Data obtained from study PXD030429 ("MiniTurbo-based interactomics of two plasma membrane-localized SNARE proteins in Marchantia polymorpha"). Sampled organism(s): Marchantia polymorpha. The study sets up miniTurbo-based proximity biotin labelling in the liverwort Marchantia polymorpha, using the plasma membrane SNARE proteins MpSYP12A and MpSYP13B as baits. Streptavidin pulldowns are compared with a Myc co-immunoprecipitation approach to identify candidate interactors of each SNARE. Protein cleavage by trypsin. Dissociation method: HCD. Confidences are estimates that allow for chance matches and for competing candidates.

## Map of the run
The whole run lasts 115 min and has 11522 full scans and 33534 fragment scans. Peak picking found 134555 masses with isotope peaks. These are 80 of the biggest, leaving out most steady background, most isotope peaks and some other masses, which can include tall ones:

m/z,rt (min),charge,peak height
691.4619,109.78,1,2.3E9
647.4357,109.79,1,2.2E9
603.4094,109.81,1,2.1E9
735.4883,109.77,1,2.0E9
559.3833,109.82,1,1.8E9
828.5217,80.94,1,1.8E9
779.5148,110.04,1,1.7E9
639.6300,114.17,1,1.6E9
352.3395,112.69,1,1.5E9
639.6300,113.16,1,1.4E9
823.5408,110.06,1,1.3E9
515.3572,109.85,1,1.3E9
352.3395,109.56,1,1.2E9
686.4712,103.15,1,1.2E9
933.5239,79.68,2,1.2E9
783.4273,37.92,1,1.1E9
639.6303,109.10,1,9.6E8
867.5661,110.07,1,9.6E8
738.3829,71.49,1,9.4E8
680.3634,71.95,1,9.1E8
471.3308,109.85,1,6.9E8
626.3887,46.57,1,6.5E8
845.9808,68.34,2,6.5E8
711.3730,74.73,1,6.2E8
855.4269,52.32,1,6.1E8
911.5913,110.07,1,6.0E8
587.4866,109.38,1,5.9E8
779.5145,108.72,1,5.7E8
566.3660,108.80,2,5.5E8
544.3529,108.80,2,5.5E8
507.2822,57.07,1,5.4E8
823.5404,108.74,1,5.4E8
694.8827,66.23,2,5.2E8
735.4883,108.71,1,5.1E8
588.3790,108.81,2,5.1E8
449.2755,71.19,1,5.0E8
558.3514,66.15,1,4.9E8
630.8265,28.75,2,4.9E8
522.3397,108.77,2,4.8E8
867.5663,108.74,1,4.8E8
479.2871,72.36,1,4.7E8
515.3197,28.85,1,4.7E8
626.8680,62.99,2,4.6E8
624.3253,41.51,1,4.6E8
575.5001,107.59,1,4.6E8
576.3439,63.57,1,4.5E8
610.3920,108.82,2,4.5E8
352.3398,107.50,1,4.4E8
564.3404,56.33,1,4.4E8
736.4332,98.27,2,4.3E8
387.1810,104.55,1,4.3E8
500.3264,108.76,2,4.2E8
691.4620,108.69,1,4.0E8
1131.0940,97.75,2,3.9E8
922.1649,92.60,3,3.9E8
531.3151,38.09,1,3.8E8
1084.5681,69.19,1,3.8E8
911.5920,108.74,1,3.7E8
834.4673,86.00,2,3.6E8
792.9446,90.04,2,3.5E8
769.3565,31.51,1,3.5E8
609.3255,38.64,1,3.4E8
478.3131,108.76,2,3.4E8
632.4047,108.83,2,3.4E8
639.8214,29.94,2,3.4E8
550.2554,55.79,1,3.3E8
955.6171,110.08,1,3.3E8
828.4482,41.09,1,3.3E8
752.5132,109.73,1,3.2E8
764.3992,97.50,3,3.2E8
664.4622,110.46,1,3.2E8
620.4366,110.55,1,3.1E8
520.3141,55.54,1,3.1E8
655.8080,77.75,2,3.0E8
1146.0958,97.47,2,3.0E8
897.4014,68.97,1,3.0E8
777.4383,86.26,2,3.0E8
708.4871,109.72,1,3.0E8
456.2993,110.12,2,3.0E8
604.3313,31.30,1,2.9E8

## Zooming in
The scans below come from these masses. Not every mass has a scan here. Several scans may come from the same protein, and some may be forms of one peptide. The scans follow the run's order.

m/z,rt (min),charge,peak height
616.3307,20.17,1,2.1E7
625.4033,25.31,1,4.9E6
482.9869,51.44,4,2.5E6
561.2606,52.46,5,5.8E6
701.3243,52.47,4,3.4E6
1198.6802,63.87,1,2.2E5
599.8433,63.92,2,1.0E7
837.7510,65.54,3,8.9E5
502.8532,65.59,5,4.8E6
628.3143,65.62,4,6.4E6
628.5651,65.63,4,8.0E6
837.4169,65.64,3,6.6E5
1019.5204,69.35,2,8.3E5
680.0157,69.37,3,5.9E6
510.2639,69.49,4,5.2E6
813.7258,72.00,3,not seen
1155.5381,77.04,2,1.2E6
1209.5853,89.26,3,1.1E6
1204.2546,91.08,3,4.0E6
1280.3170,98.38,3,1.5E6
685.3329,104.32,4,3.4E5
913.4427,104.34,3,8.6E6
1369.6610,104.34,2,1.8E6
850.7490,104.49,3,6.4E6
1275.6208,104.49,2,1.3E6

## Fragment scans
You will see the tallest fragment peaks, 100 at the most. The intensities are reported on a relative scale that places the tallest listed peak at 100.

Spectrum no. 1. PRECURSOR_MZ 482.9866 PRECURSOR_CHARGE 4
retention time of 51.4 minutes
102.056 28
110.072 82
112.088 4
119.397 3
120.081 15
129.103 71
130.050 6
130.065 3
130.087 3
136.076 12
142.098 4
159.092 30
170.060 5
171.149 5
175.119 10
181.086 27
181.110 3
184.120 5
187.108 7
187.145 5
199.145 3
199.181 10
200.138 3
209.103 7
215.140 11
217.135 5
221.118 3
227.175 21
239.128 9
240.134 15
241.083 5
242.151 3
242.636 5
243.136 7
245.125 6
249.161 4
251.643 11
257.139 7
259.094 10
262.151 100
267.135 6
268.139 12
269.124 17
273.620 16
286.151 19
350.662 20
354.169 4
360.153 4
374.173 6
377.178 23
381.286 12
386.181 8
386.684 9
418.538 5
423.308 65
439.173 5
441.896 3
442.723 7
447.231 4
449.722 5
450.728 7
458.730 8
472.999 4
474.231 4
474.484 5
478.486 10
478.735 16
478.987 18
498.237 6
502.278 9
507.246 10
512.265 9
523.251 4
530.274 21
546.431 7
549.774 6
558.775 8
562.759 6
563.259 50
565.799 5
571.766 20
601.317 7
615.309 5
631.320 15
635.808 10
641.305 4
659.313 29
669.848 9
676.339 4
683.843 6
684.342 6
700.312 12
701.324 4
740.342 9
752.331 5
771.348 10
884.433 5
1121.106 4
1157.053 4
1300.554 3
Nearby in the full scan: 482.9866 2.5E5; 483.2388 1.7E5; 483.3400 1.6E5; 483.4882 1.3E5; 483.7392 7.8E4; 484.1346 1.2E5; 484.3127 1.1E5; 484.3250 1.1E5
Ranked matches:
  ERPFEKEEIAHWDSR (confident)
Peaks accounted for:
m/z 102.056: a1
m/z 110.072: imm H
m/z 112.088: imm R-NH3
m/z 120.081: imm F
m/z 159.092: imm W
m/z 175.119: y1
m/z 181.110: internal AH-CO
m/z 209.103: internal AH
m/z 215.140: internal EI-CO
m/z 241.083: internal EE-H2O
m/z 243.136: internal EI
m/z 245.125: y2-NH3
m/z 259.094: internal EE
m/z 262.151: y2
m/z 268.139: b2-H2O
m/z 269.124: b2-NH3
m/z 273.620: y4-NH3++
m/z 286.151: b2
m/z 350.662: y5++
m/z 360.153: y3-NH3
m/z 374.173: internal PFE
m/z 377.178: y3
m/z 386.181: y6++
m/z 439.173: internal HWD
m/z 442.723: y7++
m/z 449.722: b7-H2O++
m/z 450.728: y14++++
m/z 458.730: b7++
m/z 478.486: p-H2O++++
m/z 478.735: p-NH3++++
m/z 478.987: p-NH3++++ isotope
m/z 498.237: y8-H2O++
m/z 502.278: a4
m/z 507.246: y8++
m/z 512.265: b4-H2O
m/z 523.251: b8++
m/z 530.274: b4
m/z 562.759: y9-H2O++
m/z 563.259: y4
m/z 571.766: y9++
m/z 615.309: b10++
m/z 631.320: a5
m/z 635.808: y10++
m/z 641.305: b5-H2O
m/z 659.313: b5
m/z 683.843: b11++
m/z 684.342: b11++ isotope
m/z 700.312: y5
m/z 771.348: y6
m/z 884.433: y7

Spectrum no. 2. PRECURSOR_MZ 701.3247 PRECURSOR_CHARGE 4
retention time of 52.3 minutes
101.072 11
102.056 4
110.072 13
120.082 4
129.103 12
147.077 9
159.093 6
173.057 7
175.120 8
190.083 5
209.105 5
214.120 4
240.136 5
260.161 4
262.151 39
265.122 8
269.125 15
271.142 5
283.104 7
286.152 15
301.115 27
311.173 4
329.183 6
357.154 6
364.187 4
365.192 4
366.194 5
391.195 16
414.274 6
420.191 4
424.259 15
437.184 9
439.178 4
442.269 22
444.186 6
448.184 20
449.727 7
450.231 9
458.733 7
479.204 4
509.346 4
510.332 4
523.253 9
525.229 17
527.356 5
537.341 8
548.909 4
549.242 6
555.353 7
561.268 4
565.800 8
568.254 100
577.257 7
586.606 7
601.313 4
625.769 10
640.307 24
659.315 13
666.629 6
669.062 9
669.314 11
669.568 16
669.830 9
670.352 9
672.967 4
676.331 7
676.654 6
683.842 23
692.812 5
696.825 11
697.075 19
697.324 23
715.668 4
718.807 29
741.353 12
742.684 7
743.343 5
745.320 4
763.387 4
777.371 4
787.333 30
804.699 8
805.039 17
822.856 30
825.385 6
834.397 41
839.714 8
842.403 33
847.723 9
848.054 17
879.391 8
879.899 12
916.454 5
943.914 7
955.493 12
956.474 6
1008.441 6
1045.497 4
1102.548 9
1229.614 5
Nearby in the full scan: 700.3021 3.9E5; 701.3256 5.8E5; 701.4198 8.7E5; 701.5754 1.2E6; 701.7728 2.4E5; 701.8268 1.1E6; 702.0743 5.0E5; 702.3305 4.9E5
Compared with scan 1, the neutral mass is about 873.35 Da heavier. The peaks in common include that scan's b2, b5, b7++, b8++, b11++, y1 and y2. Moved by the same mass, divided by the ion's charge: that scan's y5++ to 787.333 (y13++ here), y6++ to 822.856 (y14++ here), y7++ to 879.391 (y15++ here), y8++ to 943.914 (y16++ here), y9++ to 1008.441 (y17++ here).
Ranked matches:
  ERPFEKEEIAHWDSRDAEADESR (confident)
Peaks accounted for:
m/z 102.056: a1
m/z 110.072: imm H
m/z 120.082: imm F
m/z 159.093: imm W
m/z 175.120: y1
m/z 209.105: internal AH
m/z 262.151: y2
m/z 269.125: b2-NH3
m/z 286.152: b2
m/z 365.192: b3-H2O
m/z 391.195: y3
m/z 449.727: b7-H2O++
m/z 458.733: b7++
m/z 523.253: b8++
m/z 525.229: y13+++
m/z 548.909: y14+++
m/z 549.242: y14+++ isotope
m/z 568.254: y10++
m/z 577.257: y5
m/z 586.606: y15+++
m/z 625.769: y11++
m/z 659.315: b5
m/z 669.062: y22++++
m/z 669.314: y22++++ isotope
m/z 669.568: y22++++ 2nd isotope
m/z 683.842: b11++
m/z 696.825: p-H2O++++
m/z 697.075: p-NH3++++
m/z 697.324: p-NH3++++ isotope
m/z 718.807: y12++
m/z 742.684: b18+++
m/z 787.333: y13++
m/z 804.699: b20+++
m/z 805.039: b20+++ isotope
m/z 822.856: y14++
m/z 825.385: b13-H2O++
m/z 834.397: b13++
m/z 839.714: y21+++
m/z 847.723: b21+++
m/z 848.054: b21+++ isotope
m/z 879.391: y15++
m/z 879.899: y15++ isotope
m/z 916.454: b7
m/z 943.914: y16++
m/z 1008.441: y17++
m/z 1045.497: b8
m/z 1229.614: b10
Probable co-eluting peptide: DGQFITTPVSHSGG/2 at m/z 701.83, with b2 173.057, b3 301.115, y4 357.154, y5 444.186, b4 448.184, b5 561.268, y7 640.307, y8 741.353, y9 842.403, y10 955.493

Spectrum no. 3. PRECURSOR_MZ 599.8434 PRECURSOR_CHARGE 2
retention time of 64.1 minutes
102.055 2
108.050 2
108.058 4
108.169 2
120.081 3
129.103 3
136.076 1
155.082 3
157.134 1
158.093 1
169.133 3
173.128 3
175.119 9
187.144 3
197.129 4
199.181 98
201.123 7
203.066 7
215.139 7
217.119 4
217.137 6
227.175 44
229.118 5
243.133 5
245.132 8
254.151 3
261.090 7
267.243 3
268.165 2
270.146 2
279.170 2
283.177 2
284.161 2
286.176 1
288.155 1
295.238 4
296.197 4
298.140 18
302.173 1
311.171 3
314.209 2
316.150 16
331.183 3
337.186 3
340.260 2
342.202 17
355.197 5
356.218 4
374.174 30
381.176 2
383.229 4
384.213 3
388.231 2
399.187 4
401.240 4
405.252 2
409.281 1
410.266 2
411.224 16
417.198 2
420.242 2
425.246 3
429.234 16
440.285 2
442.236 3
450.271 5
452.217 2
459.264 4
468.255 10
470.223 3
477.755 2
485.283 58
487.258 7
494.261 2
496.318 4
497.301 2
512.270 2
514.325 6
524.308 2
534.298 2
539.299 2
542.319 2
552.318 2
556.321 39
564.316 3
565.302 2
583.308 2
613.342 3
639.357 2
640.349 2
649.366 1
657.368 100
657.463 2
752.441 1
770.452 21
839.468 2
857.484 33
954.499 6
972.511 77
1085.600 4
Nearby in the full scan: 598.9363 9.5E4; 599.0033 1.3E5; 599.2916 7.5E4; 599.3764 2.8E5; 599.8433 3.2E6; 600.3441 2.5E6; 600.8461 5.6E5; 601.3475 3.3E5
Ranked matches:
  LLDSLTAPGGVR (confident)
Peaks accounted for:
m/z 155.082: internal PG
m/z 158.093: y1-NH3
m/z 173.128: internal SL-CO
m/z 175.119: y1
m/z 187.144: internal LT-CO
m/z 197.129: internal LT-H2O
m/z 199.181: a2
m/z 201.123: internal SL
m/z 203.066: internal DS
m/z 215.139: internal LT
m/z 227.175: b2
m/z 229.118: internal LD
m/z 268.165: internal LTA-H2O
m/z 270.146: internal TAP
m/z 284.161: internal SLT-H2O
m/z 286.176: internal LTA
m/z 298.140: internal LDS-H2O
m/z 302.173: internal SLT
m/z 311.171: internal PGGV
m/z 314.209: a3
m/z 316.150: internal LDS
m/z 342.202: b3
m/z 383.229: internal LTAP
m/z 388.231: y4
m/z 401.240: a4
m/z 411.224: b4-H2O
m/z 417.198: internal DSLT
m/z 420.242: y9-H2O++
m/z 429.234: b4
m/z 468.255: y5-NH3
m/z 477.755: y10-H2O++
m/z 485.283: y5
m/z 514.325: a5
m/z 524.308: b5-H2O
m/z 534.298: y11-H2O++
m/z 539.299: y6-NH3
m/z 542.319: b5
m/z 556.321: y6
m/z 639.357: y7-H2O
m/z 657.368: y7
m/z 752.441: y8-H2O
m/z 770.452: y8
m/z 839.468: y9-H2O
m/z 857.484: y9
m/z 954.499: y10-H2O
m/z 972.511: y10
m/z 1085.600: y11

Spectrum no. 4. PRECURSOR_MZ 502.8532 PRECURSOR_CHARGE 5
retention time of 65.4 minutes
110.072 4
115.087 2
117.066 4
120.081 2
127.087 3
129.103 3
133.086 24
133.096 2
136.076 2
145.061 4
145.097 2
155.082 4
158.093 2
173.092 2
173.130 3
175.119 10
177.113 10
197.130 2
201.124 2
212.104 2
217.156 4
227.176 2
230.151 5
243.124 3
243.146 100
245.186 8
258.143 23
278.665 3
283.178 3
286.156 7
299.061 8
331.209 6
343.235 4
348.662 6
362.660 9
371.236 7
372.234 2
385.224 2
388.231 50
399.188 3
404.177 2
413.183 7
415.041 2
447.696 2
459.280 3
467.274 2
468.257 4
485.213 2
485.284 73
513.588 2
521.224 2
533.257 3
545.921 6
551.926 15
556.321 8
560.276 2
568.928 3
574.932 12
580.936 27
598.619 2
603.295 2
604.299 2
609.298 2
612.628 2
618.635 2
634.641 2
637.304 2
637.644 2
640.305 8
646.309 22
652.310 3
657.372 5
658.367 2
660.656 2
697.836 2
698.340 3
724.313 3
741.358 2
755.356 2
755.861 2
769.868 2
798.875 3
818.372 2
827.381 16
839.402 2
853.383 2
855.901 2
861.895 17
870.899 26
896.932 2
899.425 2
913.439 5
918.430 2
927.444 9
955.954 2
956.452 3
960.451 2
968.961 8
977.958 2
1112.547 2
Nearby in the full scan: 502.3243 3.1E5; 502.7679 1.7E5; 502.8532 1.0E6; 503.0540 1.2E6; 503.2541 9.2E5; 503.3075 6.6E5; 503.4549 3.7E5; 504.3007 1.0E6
Compared with scan 3, this peptide measures about 1311.56 Da heavier. Recurring here: scan 3's y1, y4, y5, y6 and y7.
Ranked matches:
  GSDGRGGHTSEDRLLDSLTAPGGVR (confident)
Peaks accounted for:
m/z 110.072: imm H
m/z 117.066: a2
m/z 127.087: internal PG-CO
m/z 145.061: b2
m/z 145.097: internal TA-CO
m/z 155.082: internal PG
m/z 158.093: y1-NH3
m/z 173.092: internal TA
m/z 173.130: internal SL-CO
m/z 175.119: y1
m/z 201.124: internal SL
m/z 212.104: internal PGG
m/z 227.176: internal LL
m/z 243.146: y5++
m/z 278.665: y6++
m/z 331.209: y3
m/z 362.660: b8++
m/z 388.231: y4
m/z 404.177: b9-H2O++
m/z 413.183: b9++
m/z 447.696: b10-H2O++
m/z 468.257: y5-NH3
m/z 485.284: y5
m/z 513.588: b15+++
m/z 521.224: b11++
m/z 551.926: b16+++
m/z 556.321: y6
m/z 580.936: b17+++
m/z 618.635: b18+++
m/z 652.310: b19+++
m/z 657.372: y7
m/z 724.313: b8
m/z 769.868: b15++
m/z 818.372: b16-H2O++
m/z 827.381: b16++
m/z 861.895: b17-H2O++
m/z 870.899: b17++
m/z 918.430: b18-H2O++
m/z 927.444: b18++
m/z 968.961: b19-H2O++
m/z 977.958: b19++

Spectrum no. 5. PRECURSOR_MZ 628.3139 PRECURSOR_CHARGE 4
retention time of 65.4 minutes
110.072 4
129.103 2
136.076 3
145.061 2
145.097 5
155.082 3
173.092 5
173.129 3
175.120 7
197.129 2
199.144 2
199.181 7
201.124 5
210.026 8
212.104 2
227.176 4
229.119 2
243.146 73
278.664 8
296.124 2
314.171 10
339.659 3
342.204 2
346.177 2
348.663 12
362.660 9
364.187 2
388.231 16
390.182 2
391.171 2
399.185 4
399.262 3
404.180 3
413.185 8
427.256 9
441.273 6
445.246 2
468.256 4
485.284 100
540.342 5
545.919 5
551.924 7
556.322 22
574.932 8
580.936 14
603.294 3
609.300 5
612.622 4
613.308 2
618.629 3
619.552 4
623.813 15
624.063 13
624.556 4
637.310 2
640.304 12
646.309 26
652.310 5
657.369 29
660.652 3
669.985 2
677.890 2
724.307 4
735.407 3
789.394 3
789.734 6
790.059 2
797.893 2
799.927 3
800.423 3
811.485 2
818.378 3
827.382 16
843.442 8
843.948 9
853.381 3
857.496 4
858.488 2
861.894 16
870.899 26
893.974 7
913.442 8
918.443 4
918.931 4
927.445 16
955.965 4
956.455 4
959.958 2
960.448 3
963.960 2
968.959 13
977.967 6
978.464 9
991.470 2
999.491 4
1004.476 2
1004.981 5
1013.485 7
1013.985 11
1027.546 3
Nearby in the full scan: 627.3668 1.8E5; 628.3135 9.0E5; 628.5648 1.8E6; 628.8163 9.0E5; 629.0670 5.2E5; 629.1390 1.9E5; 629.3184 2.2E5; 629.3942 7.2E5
The same neutral mass as scan 4, at another charge and at about the same time. The peaks in common include scan 4's b19+++, y1, y4, y5, y5++, y6, y6++ and y7.
Ranked matches:
  GSDGRGGHTSEDRLLDSLTAPGGVR (confident)
Peaks accounted for:
m/z 110.072: imm H
m/z 145.061: b2
m/z 145.097: internal TA-CO
m/z 155.082: internal PG
m/z 173.092: internal TA
m/z 173.129: internal SL-CO
m/z 175.120: y1
m/z 199.181: internal LL-CO
m/z 201.124: internal SL
m/z 212.104: internal PGG
m/z 227.176: internal LL
m/z 229.119: internal LD
m/z 243.146: y5++
m/z 278.664: y6++
m/z 342.204: internal LLD
m/z 362.660: b8++
m/z 388.231: y4
m/z 404.180: b9-H2O++
m/z 413.185: b9++
m/z 468.256: y5-NH3
m/z 485.284: y5
m/z 551.924: b16+++
m/z 556.322: y6
m/z 580.936: b17+++
m/z 618.629: b18+++
m/z 623.813: p-H2O++++
m/z 624.063: p-NH3++++
m/z 652.310: b19+++
m/z 657.369: y7
m/z 677.890: y13++
m/z 724.307: b8
m/z 735.407: y14++
m/z 789.394: y23+++
m/z 789.734: y23+++ isotope
m/z 799.927: y15++
m/z 800.423: y15++ isotope
m/z 818.378: b16-H2O++
m/z 827.382: b16++
m/z 843.442: y16++
m/z 843.948: y16++ isotope
m/z 861.894: b17-H2O++
m/z 870.899: b17++
m/z 893.974: y17++
m/z 918.443: b18-H2O++
m/z 918.931: b18-NH3++
m/z 927.445: b18++
m/z 968.959: b19-H2O++
m/z 977.967: b19++
m/z 978.464: b19++ isotope
m/z 1004.476: b20-H2O++
m/z 1004.981: b20-NH3++
m/z 1013.485: b20++
m/z 1013.985: b20++ isotope

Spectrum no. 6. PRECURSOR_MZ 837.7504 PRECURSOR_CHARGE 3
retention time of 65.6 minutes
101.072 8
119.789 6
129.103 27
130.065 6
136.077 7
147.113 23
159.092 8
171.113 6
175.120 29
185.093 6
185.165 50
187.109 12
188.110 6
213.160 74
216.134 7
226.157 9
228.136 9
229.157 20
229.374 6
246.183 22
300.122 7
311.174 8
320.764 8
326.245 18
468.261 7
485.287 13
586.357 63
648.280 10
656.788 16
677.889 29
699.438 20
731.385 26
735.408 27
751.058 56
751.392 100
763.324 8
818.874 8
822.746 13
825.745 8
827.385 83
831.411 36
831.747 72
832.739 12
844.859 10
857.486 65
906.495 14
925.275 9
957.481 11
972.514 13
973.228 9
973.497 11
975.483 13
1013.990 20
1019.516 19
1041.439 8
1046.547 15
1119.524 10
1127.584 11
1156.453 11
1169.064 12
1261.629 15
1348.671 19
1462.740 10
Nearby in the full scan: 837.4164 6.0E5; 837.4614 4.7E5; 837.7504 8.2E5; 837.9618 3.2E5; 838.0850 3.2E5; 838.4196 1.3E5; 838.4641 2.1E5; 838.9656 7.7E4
Ranked matches:
  GSDGRGGHTSEDRLLDSLTAPGGVR via the M+1 peak (fairly confident)
Peaks accounted for:
m/z 175.120: y1
m/z 311.174: internal PGGV
m/z 468.261: y5-NH3
m/z 485.287: y5
m/z 648.280: b13-NH3++
m/z 656.788: b13++
m/z 677.889: y13++
m/z 735.408: y14++
m/z 751.058: y22+++
m/z 751.392: y22+++ isotope
m/z 818.874: b16-NH3++
m/z 827.385: b16++
m/z 831.411: p-H2O+++
m/z 831.747: p-NH3+++
m/z 857.486: y9
m/z 972.514: y10
m/z 1019.516: y20++
m/z 1041.439: b11
m/z 1156.453: b12

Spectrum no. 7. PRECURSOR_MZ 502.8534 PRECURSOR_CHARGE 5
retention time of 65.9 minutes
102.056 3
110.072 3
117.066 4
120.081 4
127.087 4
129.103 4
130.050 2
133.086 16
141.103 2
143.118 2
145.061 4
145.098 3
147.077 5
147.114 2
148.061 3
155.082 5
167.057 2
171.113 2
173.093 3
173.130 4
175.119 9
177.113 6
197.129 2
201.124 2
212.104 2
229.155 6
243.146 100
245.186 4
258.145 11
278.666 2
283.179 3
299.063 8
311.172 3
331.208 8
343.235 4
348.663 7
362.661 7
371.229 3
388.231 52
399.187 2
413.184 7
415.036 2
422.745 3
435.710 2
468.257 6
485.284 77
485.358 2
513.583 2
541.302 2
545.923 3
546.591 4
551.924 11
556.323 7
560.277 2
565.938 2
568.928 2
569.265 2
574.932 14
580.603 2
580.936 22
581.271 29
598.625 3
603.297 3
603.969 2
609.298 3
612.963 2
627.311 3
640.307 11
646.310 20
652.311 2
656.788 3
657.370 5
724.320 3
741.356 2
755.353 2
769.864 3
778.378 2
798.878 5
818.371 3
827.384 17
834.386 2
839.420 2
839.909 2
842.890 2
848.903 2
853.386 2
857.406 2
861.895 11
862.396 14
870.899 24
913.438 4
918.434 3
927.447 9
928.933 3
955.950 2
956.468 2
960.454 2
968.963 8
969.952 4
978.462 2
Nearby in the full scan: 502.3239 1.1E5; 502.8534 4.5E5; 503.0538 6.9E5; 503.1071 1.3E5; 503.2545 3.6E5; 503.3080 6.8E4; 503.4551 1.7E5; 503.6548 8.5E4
The same precursor as scan 4. Recurring here: that scan's y1, y3, y4, y5, y5++, y6, y6++ and y7.
Ranked matches:
  GSDGRGGHTSEDRLLDSLTAPGGVR (confident)
Peaks accounted for:
m/z 102.056: imm E
m/z 110.072: imm H
m/z 117.066: a2
m/z 127.087: internal PG-CO
m/z 145.061: b2
m/z 145.098: internal TA-CO
m/z 155.082: internal PG
m/z 173.093: internal TA
m/z 173.130: internal SL-CO
m/z 175.119: y1
m/z 201.124: internal SL
m/z 212.104: internal PGG
m/z 243.146: y5++
m/z 278.666: y6++
m/z 311.172: internal PGGV
m/z 331.208: y3
m/z 362.661: b8++
m/z 388.231: y4
m/z 413.184: b9++
m/z 468.257: y5-NH3
m/z 485.284: y5
m/z 513.583: b15+++
m/z 551.924: b16+++
m/z 556.323: y6
m/z 580.936: b17+++
m/z 581.271: b17+++ isotope
m/z 652.311: b19+++
m/z 656.788: b13++
m/z 657.370: y7
m/z 724.320: b8
m/z 769.864: b15++
m/z 818.371: b16-H2O++
m/z 827.384: b16++
m/z 861.895: b17-H2O++
m/z 862.396: b17-NH3++
m/z 870.899: b17++
m/z 918.434: b18-H2O++
m/z 927.447: b18++
m/z 968.963: b19-H2O++

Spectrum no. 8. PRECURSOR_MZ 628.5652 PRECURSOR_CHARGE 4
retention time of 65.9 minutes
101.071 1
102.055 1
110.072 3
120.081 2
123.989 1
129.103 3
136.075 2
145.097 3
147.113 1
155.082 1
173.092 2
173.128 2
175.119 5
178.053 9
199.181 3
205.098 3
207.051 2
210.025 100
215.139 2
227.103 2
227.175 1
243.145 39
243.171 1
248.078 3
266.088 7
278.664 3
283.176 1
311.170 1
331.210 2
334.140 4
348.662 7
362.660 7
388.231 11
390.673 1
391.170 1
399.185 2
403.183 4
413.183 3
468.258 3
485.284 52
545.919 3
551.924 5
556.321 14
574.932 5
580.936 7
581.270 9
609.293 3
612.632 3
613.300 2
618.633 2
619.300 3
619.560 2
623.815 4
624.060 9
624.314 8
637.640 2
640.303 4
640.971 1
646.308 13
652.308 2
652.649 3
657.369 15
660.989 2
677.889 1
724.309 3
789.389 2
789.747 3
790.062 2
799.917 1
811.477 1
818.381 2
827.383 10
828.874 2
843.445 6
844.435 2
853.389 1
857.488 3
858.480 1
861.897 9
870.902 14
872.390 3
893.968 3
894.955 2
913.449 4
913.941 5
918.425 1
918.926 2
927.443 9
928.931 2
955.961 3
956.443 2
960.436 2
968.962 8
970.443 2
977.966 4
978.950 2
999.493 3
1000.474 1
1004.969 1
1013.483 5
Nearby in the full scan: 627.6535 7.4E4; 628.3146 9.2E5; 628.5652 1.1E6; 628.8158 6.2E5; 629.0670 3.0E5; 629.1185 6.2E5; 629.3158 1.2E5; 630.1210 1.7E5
Ranked matches:
  GSDGRGGHTSEDRLLDSLTAPGGVR via the M+1 peak (confident)
Peaks accounted for:
m/z 102.055: imm E
m/z 110.072: imm H
m/z 145.097: internal TA-CO
m/z 155.082: internal PG
m/z 173.092: internal TA
m/z 175.119: y1
m/z 199.181: internal LL-CO
m/z 215.139: internal LT
m/z 227.175: internal LL
m/z 243.145: y5++
m/z 278.664: y6++
m/z 311.170: internal PGGV
m/z 331.210: y3
m/z 362.660: b8++
m/z 388.231: y4
m/z 413.183: b9++
m/z 468.258: y5-NH3
m/z 485.284: y5
m/z 551.924: b16+++
m/z 556.321: y6
m/z 580.936: b17+++
m/z 581.270: b17+++ isotope
m/z 618.633: b18+++
m/z 623.815: p-H2O++++
m/z 624.060: p-NH3++++
m/z 624.314: p-NH3++++ isotope
m/z 652.308: b19+++
m/z 657.369: y7
m/z 677.889: y13++
m/z 724.309: b8
m/z 818.381: b16-H2O++
m/z 827.383: b16++
m/z 843.445: y16++
m/z 857.488: y9
m/z 861.897: b17-H2O++
m/z 870.902: b17++
m/z 893.968: y17++
m/z 918.926: b18-NH3++
m/z 927.443: b18++
m/z 968.962: b19-H2O++
m/z 977.966: b19++
m/z 1004.969: b20-NH3++
m/z 1013.483: b20++

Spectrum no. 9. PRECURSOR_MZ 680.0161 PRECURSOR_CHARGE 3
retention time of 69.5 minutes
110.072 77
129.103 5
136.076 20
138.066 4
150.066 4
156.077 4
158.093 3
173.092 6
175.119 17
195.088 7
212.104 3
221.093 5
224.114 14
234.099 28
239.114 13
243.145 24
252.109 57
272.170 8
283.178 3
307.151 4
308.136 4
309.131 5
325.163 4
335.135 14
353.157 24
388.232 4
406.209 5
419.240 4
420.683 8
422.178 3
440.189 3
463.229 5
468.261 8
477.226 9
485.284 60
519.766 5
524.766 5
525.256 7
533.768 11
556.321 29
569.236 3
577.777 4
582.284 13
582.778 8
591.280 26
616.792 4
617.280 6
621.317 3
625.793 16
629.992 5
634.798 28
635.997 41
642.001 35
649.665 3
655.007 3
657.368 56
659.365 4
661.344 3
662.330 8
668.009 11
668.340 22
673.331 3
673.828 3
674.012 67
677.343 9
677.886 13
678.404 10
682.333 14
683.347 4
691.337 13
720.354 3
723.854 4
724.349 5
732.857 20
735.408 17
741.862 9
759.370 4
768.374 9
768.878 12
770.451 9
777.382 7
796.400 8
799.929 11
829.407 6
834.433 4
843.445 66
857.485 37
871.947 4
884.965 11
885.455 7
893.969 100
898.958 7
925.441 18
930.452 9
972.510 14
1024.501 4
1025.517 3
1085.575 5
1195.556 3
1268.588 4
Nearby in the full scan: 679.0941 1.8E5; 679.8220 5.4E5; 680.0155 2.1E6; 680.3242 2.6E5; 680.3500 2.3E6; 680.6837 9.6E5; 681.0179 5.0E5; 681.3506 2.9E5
Against scan 5, this peptide measures about 472.20 Da lighter. Recurring here: that scan's y5, y5++, y6, y7, y14++, y15++, y16++ and y17++. Moved by the same mass, divided by the ion's charge: that scan's b8 to 252.109 (b3 here), b16++ to 591.280 (b11++ here), b17++ to 634.798 (b12++ here), b18++ to 691.337 (b13++ here), b19++ to 741.862 (b14++ here).
Ranked matches:
  GGHTSEDRLLDSLTAPGGVR (confident)
Peaks accounted for:
m/z 110.072: imm H
m/z 158.093: y1-NH3
m/z 173.092: internal TA
m/z 175.119: y1
m/z 195.088: internal GH
m/z 212.104: internal PGG
m/z 224.114: a3
m/z 234.099: b3-H2O
m/z 239.114: internal HT
m/z 243.145: y5++
m/z 252.109: b3
m/z 325.163: a4
m/z 353.157: b4
m/z 388.232: y4
m/z 420.683: b8++
m/z 422.178: b5-H2O
m/z 440.189: b5
m/z 468.261: y5-NH3
m/z 477.226: b9++
m/z 485.284: y5
m/z 524.766: b10-H2O++
m/z 525.256: b10-NH3++
m/z 533.768: b10++
m/z 556.321: y6
m/z 569.236: b6
m/z 591.280: b11++
m/z 625.793: b12-H2O++
m/z 634.798: b12++
m/z 642.001: y18+++
m/z 657.368: y7
m/z 674.012: p-H2O+++
m/z 682.333: b13-H2O++
m/z 691.337: b13++
m/z 732.857: b14-H2O++
m/z 735.408: y14++
m/z 741.862: b14++
m/z 768.374: b15-H2O++
m/z 768.878: b15-H2O++ isotope
m/z 770.451: y8
m/z 777.382: b15++
m/z 799.929: y15++
m/z 834.433: y16-H2O++
m/z 843.445: y16++
m/z 857.485: y9
m/z 884.965: y17-H2O++
m/z 885.455: y17-NH3++
m/z 893.969: y17++
m/z 972.510: y10
m/z 1268.588: b12

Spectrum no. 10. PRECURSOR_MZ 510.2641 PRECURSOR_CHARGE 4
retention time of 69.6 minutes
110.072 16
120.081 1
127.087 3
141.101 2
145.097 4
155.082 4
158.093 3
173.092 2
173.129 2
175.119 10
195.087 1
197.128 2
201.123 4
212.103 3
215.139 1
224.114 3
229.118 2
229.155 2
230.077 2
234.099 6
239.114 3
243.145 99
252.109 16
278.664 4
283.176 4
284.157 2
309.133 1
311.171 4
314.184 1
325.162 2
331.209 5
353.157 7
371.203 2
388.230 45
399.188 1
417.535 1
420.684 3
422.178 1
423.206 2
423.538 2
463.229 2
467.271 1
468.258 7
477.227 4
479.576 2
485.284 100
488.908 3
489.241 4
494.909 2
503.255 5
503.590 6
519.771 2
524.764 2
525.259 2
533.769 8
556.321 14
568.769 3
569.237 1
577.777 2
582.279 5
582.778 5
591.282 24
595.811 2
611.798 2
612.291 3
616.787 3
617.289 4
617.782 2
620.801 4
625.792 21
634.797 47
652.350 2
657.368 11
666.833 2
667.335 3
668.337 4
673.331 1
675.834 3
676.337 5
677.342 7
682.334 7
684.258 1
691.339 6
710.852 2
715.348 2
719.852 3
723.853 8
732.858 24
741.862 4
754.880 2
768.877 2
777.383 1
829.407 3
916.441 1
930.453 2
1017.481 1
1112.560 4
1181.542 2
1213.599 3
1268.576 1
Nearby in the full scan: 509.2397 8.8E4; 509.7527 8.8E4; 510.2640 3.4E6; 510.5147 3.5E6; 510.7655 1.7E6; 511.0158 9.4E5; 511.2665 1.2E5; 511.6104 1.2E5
The same neutral mass as scan 9, at another charge and at about the same time. Shared peaks include scan 9's b14++, b15++, y1, y4, y5, y5++, y6 and y7.
Ranked matches:
  GGHTSEDRLLDSLTAPGGVR (confident)
Peaks accounted for:
m/z 110.072: imm H
m/z 127.087: internal PG-CO
m/z 145.097: internal TA-CO
m/z 155.082: internal PG
m/z 158.093: y1-NH3
m/z 173.092: internal TA
m/z 173.129: internal SL-CO
m/z 175.119: y1
m/z 195.087: internal GH
m/z 197.128: internal LT-H2O
m/z 201.123: internal SL
m/z 212.103: internal PGG
m/z 215.139: internal LT
m/z 224.114: a3
m/z 229.118: internal LD
m/z 234.099: b3-H2O
m/z 239.114: internal HT
m/z 243.145: y5++
m/z 252.109: b3
m/z 278.664: y6++
m/z 311.171: internal PGGV
m/z 314.184: y3-NH3
m/z 325.162: a4
m/z 331.209: y3
m/z 353.157: b4
m/z 371.203: y4-NH3
m/z 388.230: y4
m/z 420.684: b8++
m/z 422.178: b5-H2O
m/z 423.538: b12+++
m/z 468.258: y5-NH3
m/z 477.227: b9++
m/z 485.284: y5
m/z 494.909: b14+++
m/z 524.764: b10-H2O++
m/z 525.259: b10-NH3++
m/z 533.769: b10++
m/z 556.321: y6
m/z 569.237: b6
m/z 582.279: b11-H2O++
m/z 582.778: b11-H2O++ isotope
m/z 591.282: b11++
m/z 625.792: b12-H2O++
m/z 634.797: b12++
m/z 657.368: y7
m/z 682.334: b13-H2O++
m/z 684.258: b7
m/z 691.339: b13++
m/z 732.858: b14-H2O++
m/z 741.862: b14++
m/z 777.383: b15++
m/z 1268.576: b12

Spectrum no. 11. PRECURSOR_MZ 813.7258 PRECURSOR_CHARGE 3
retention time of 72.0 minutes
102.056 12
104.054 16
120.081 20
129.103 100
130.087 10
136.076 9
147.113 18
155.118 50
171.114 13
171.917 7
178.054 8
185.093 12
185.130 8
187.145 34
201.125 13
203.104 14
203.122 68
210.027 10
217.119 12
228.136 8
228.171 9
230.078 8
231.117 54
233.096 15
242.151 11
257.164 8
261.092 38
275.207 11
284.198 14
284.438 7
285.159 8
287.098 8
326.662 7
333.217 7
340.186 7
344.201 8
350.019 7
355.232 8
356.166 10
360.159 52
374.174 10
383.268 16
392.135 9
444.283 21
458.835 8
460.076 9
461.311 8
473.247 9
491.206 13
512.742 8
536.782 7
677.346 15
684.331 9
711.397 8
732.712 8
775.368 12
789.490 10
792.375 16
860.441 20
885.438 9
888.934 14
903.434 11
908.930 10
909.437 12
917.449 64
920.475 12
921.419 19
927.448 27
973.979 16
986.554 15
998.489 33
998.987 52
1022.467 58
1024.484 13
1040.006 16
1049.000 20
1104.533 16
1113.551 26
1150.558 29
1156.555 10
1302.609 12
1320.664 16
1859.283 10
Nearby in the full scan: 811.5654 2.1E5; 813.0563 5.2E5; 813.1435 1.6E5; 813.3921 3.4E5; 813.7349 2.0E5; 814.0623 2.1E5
Ranked matches: unidentified

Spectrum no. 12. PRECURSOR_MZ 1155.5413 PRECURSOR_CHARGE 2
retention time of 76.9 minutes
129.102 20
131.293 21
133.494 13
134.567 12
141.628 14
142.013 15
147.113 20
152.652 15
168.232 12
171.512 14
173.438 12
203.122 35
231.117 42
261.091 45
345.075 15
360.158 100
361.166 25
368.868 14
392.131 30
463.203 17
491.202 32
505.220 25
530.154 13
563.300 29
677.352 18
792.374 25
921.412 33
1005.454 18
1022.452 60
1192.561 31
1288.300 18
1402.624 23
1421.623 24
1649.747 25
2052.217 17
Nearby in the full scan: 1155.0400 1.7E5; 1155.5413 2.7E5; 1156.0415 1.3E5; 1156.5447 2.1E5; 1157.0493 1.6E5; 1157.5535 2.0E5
Ranked matches:
  VMEMLGGGLNDGITEDNTESVK via the M+1 peak (confident)
Peaks accounted for:
m/z 129.102: y1-H2O
m/z 147.113: y1
m/z 203.122: a2
m/z 231.117: b2
m/z 261.091: internal ME
m/z 360.158: b3
m/z 392.131: internal MEM
m/z 463.203: a4
m/z 491.202: b4
m/z 563.300: y5
m/z 677.352: y6
m/z 792.374: y7
m/z 921.412: y8
m/z 1005.454: y9-NH3
m/z 1022.452: y9
m/z 1192.561: y11
m/z 1421.623: y13

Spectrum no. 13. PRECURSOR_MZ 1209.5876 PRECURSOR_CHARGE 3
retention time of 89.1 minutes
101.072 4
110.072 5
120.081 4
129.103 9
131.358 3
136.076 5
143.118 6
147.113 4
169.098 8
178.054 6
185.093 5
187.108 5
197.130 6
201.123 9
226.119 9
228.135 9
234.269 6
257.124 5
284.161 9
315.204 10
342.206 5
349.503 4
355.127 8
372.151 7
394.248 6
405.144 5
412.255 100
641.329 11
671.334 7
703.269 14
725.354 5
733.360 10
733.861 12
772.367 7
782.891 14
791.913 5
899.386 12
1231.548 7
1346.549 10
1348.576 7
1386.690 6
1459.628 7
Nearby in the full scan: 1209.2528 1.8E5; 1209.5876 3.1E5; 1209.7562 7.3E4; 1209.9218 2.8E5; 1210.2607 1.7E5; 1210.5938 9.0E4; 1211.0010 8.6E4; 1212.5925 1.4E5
Ranked matches:
  SPNM[Oxidation]EQPVKNVAATVVQQDLLDGTDWMNDPPAK via the M+2 peak (fairly confident)
Peaks accounted for:
m/z 101.072: imm Q
m/z 129.103: y1-H2O
m/z 147.113: y1
m/z 169.098: internal PA
m/z 185.093: b2
m/z 197.130: internal PV
m/z 201.123: y2-NH3
m/z 226.119: internal QP
m/z 228.135: internal VQ
m/z 257.124: internal QQ
m/z 315.204: y3
m/z 372.151: internal QQD
m/z 394.248: y4-H2O
m/z 405.144: internal M[Oxidation]EQ
m/z 412.255: y4
m/z 641.329: y6
m/z 703.269: b6
m/z 733.360: b14-H2O++
m/z 733.861: b14-NH3++
m/z 772.367: y7
m/z 782.891: b15-H2O++
m/z 791.913: b15++
m/z 899.386: b8
m/z 1231.548: y11
m/z 1346.549: y12
m/z 1459.628: y13

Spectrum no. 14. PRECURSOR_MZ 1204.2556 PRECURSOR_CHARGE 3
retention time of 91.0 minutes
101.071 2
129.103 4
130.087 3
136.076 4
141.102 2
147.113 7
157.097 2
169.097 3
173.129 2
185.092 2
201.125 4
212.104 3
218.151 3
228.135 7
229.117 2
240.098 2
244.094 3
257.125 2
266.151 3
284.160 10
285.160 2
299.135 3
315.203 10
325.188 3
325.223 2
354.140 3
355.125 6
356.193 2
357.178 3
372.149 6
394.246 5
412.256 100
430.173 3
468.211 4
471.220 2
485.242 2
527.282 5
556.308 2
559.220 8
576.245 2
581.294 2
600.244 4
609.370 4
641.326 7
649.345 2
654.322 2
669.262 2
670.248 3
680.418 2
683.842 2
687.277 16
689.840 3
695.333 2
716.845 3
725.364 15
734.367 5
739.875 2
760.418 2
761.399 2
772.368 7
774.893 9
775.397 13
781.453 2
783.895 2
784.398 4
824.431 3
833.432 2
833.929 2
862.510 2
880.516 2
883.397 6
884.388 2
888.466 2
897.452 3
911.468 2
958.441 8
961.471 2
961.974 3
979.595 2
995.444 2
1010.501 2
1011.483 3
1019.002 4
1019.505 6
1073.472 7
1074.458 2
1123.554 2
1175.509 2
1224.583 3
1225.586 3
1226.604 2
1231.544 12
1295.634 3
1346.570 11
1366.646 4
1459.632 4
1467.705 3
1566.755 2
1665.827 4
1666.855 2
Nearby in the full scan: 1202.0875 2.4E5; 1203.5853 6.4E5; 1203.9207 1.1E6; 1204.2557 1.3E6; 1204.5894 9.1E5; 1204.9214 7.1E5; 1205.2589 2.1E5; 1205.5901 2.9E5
Ranked matches:
  SPNMEQPVKNVAATVVQQDLLDGTDWMNDPPAK via the M+2 peak (confident)
Peaks accounted for:
m/z 101.071: imm Q
m/z 129.103: y1-H2O
m/z 130.087: y1-NH3
m/z 141.102: internal PA-CO
m/z 147.113: y1
m/z 157.097: a2
m/z 169.097: internal PA
m/z 185.092: b2
m/z 201.125: y2-NH3
m/z 212.104: internal PN
m/z 218.151: y2
m/z 228.135: internal VQ
m/z 229.117: internal DL
m/z 244.094: internal QD
m/z 257.125: internal QQ
m/z 266.151: internal PPA
m/z 299.135: b3
m/z 315.203: y3
m/z 325.188: internal QPV
m/z 325.223: internal PVK
m/z 356.193: internal VQQ
m/z 357.178: internal QDL
m/z 372.149: internal QQD
m/z 394.246: y4-H2O
m/z 412.256: y4
m/z 430.173: b4
m/z 471.220: y8-NH3++
m/z 527.282: y5
m/z 559.220: b5
m/z 600.244: internal PNMEQ
m/z 609.370: internal PVKNVA
m/z 641.326: y6
m/z 669.262: b6-H2O
m/z 670.248: b6-NH3
m/z 683.842: b13++
m/z 687.277: b6
m/z 725.364: b14-H2O++
m/z 734.367: b14++
m/z 772.368: y7
m/z 774.893: b15-H2O++
m/z 775.397: b15-NH3++
m/z 783.895: b15++
m/z 784.398: b15++ isotope
m/z 824.431: b16-H2O++
m/z 833.432: b16++
m/z 833.929: b16++ isotope
m/z 883.397: b8
m/z 888.466: b17-H2O++
m/z 897.452: b17++
m/z 958.441: y8
m/z 1010.501: b19-NH3++
m/z 1011.483: b9
m/z 1019.002: b19++
m/z 1019.505: b19++ isotope
m/z 1073.472: y9
m/z 1224.583: b11
m/z 1225.586: b11 isotope
m/z 1231.544: y11
m/z 1295.634: b12
m/z 1346.570: y12
m/z 1459.632: y13
m/z 1467.705: b14

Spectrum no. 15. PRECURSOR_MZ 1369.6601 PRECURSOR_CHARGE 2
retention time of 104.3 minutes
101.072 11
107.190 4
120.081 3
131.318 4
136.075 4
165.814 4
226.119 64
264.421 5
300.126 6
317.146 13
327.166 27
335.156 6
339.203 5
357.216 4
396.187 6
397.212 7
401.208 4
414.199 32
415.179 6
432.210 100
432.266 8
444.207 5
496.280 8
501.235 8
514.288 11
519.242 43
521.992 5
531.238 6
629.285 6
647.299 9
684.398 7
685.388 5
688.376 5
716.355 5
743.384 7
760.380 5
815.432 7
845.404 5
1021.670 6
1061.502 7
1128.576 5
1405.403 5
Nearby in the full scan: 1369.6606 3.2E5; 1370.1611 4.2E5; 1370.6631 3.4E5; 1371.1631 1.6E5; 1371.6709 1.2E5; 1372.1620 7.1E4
Ranked matches:
  VLDSVVAMFEEDASAIVDSLQSPQTS (fairly confident)
Peaks accounted for:
m/z 101.072: imm Q
m/z 120.081: imm F
m/z 226.119: internal PQ
m/z 317.146: y3-H2O
m/z 327.166: internal PQT
m/z 335.156: y3
m/z 357.216: internal SVVA
m/z 397.212: b4-H2O
m/z 414.199: y4-H2O
m/z 415.179: y4-NH3
m/z 432.210: y4
m/z 444.207: internal DSLQ
m/z 496.280: b5-H2O
m/z 501.235: y5-H2O
m/z 514.288: b5
m/z 519.242: y5
m/z 629.285: y6-H2O
m/z 647.299: y6
m/z 684.398: b7
m/z 760.380: y7
m/z 815.432: b8
m/z 1061.502: y10

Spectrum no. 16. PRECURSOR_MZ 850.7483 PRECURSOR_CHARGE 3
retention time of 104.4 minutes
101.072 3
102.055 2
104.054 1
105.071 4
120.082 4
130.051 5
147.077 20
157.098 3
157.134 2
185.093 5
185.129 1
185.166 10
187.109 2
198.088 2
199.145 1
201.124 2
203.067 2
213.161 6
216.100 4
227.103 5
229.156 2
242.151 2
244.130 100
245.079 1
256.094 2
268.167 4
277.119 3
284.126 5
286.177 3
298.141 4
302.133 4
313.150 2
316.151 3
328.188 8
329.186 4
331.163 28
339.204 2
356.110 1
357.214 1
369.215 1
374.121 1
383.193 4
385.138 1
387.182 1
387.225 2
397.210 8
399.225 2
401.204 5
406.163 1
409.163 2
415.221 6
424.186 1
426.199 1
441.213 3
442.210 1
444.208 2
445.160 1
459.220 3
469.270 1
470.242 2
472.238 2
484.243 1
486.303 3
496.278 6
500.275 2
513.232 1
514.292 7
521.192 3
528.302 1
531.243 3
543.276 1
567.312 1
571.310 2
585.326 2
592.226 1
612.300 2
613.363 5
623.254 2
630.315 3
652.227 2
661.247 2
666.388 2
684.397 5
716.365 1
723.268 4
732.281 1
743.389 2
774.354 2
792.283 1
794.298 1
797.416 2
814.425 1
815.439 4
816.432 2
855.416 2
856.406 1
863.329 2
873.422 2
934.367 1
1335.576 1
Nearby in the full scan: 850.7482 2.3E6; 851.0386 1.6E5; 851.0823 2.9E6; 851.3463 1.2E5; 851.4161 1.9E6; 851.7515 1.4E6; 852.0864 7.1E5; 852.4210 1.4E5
Against scan 15, the neutral mass is about 188.08 Da lighter. The peaks in common include that scan's b5, b7 and b8. Shifted by that mass: that scan's y3 to 147.077 (y1 here), y4 to 244.130 (y2 here), y5 to 331.163 (y3 here), y6 to 459.220 (y4 here).
Ranked matches:
  VLDSVVAMFEEDASAIVDSLQSPQ (confident)
Peaks accounted for:
m/z 101.072: imm Q
m/z 102.055: imm E
m/z 104.054: imm M
m/z 120.082: imm F
m/z 130.051: y1-NH3
m/z 147.077: y1
m/z 157.098: internal SP-CO
m/z 157.134: internal AI-CO
m/z 185.093: internal SP
m/z 185.129: internal AI
m/z 185.166: a2
m/z 187.109: internal SV
m/z 198.088: internal QS-H2O
m/z 199.145: internal VV
m/z 201.124: internal SL
m/z 203.067: internal DS
m/z 213.161: b2
m/z 216.100: internal QS
m/z 227.103: y2-NH3
m/z 242.151: internal LQ
m/z 244.130: y2
m/z 245.079: internal ED
m/z 268.167: internal SVV-H2O
m/z 277.119: internal FE
m/z 286.177: internal SVV
m/z 298.141: internal LDS-H2O
m/z 313.150: y3-H2O
m/z 316.151: internal LDS
m/z 328.188: b3
m/z 329.186: internal SLQ
m/z 331.163: y3
m/z 356.110: internal EED-H2O
m/z 357.214: internal SVVA
m/z 374.121: internal EED
m/z 387.225: a4
m/z 397.210: b4-H2O
m/z 399.225: internal AIVD
m/z 401.204: internal DSVV
m/z 406.163: internal FEE
m/z 415.221: b4
m/z 441.213: y4-H2O
m/z 444.208: internal DSLQ
m/z 445.160: internal EEDA
m/z 459.220: y4
m/z 496.278: b5-H2O
m/z 514.292: b5
m/z 521.192: internal FEED
m/z 613.363: b6
m/z 666.388: b7-H2O
m/z 684.397: b7
m/z 815.439: b8
m/z 855.416: y8-H2O
m/z 856.406: y8-NH3

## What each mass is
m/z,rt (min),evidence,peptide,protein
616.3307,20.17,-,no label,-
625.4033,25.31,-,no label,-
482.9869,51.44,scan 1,ERPFEKEEIAHWDSR,VHS domain-containing protein (A0A176WLE0)
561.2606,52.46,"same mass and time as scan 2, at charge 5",ERPFEKEEIAHWDSRDAEADESR,VHS domain-containing protein (A0A176WLE0)
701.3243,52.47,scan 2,ERPFEKEEIAHWDSRDAEADESR,VHS domain-containing protein (A0A176WLE0)
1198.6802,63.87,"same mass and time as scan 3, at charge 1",LLDSLTAPGGVR,VHS domain-containing protein (A0A176WLE0)
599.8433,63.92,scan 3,LLDSLTAPGGVR,VHS domain-containing protein (A0A176WLE0)
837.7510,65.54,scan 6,GSDGRGGHTSEDRLLDSLTAPGGVR via the M+1 peak,VHS domain-containing protein (A0A176WLE0)
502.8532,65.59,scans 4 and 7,GSDGRGGHTSEDRLLDSLTAPGGVR,VHS domain-containing protein (A0A176WLE0)
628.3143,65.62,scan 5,GSDGRGGHTSEDRLLDSLTAPGGVR,VHS domain-containing protein (A0A176WLE0)
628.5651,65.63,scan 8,GSDGRGGHTSEDRLLDSLTAPGGVR via the M+1 peak,VHS domain-containing protein (A0A176WLE0)
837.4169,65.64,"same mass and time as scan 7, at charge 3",GSDGRGGHTSEDRLLDSLTAPGGVR,VHS domain-containing protein (A0A176WLE0)
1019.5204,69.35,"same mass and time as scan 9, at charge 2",GGHTSEDRLLDSLTAPGGVR,VHS domain-containing protein (A0A176WLE0)
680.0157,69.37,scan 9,GGHTSEDRLLDSLTAPGGVR,VHS domain-containing protein (A0A176WLE0)
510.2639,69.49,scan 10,GGHTSEDRLLDSLTAPGGVR,VHS domain-containing protein (A0A176WLE0)
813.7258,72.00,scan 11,no label,-
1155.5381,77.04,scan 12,VMEMLGGGLNDGITEDNTESVK via the M+1 peak,VHS domain-containing protein (A0A176WLE0)
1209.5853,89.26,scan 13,SPNM[Oxidation]EQPVKNVAATVVQQDLLDGTDWMNDPPAK via the M+2 peak,VHS domain-containing protein (A0A176WLE0)
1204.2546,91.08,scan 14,SPNMEQPVKNVAATVVQQDLLDGTDWMNDPPAK via the M+2 peak,VHS domain-containing protein (A0A176WLE0)
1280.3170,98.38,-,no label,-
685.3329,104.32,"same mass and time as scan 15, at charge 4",VLDSVVAMFEEDASAIVDSLQSPQTS,VHS domain-containing protein (A0A176WLE0)
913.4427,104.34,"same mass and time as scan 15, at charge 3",VLDSVVAMFEEDASAIVDSLQSPQTS,VHS domain-containing protein (A0A176WLE0)
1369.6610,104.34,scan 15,VLDSVVAMFEEDASAIVDSLQSPQTS,VHS domain-containing protein (A0A176WLE0)
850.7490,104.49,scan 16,VLDSVVAMFEEDASAIVDSLQSPQ,VHS domain-containing protein (A0A176WLE0)
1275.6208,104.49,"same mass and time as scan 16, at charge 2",VLDSVVAMFEEDASAIVDSLQSPQ,VHS domain-containing protein (A0A176WLE0)

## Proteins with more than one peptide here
- Scans 1, 2, 3, 4, 5, 6, 7, 8, 9, 10, 12, 13, 14, 15 and 16: 9 peptides of VHS domain-containing protein (AXG93_3005s1230, A0A176WLE0). These scans cover residues 219-241, 260-284, 342-367, 375-396 and 432-464 of its 727 residues.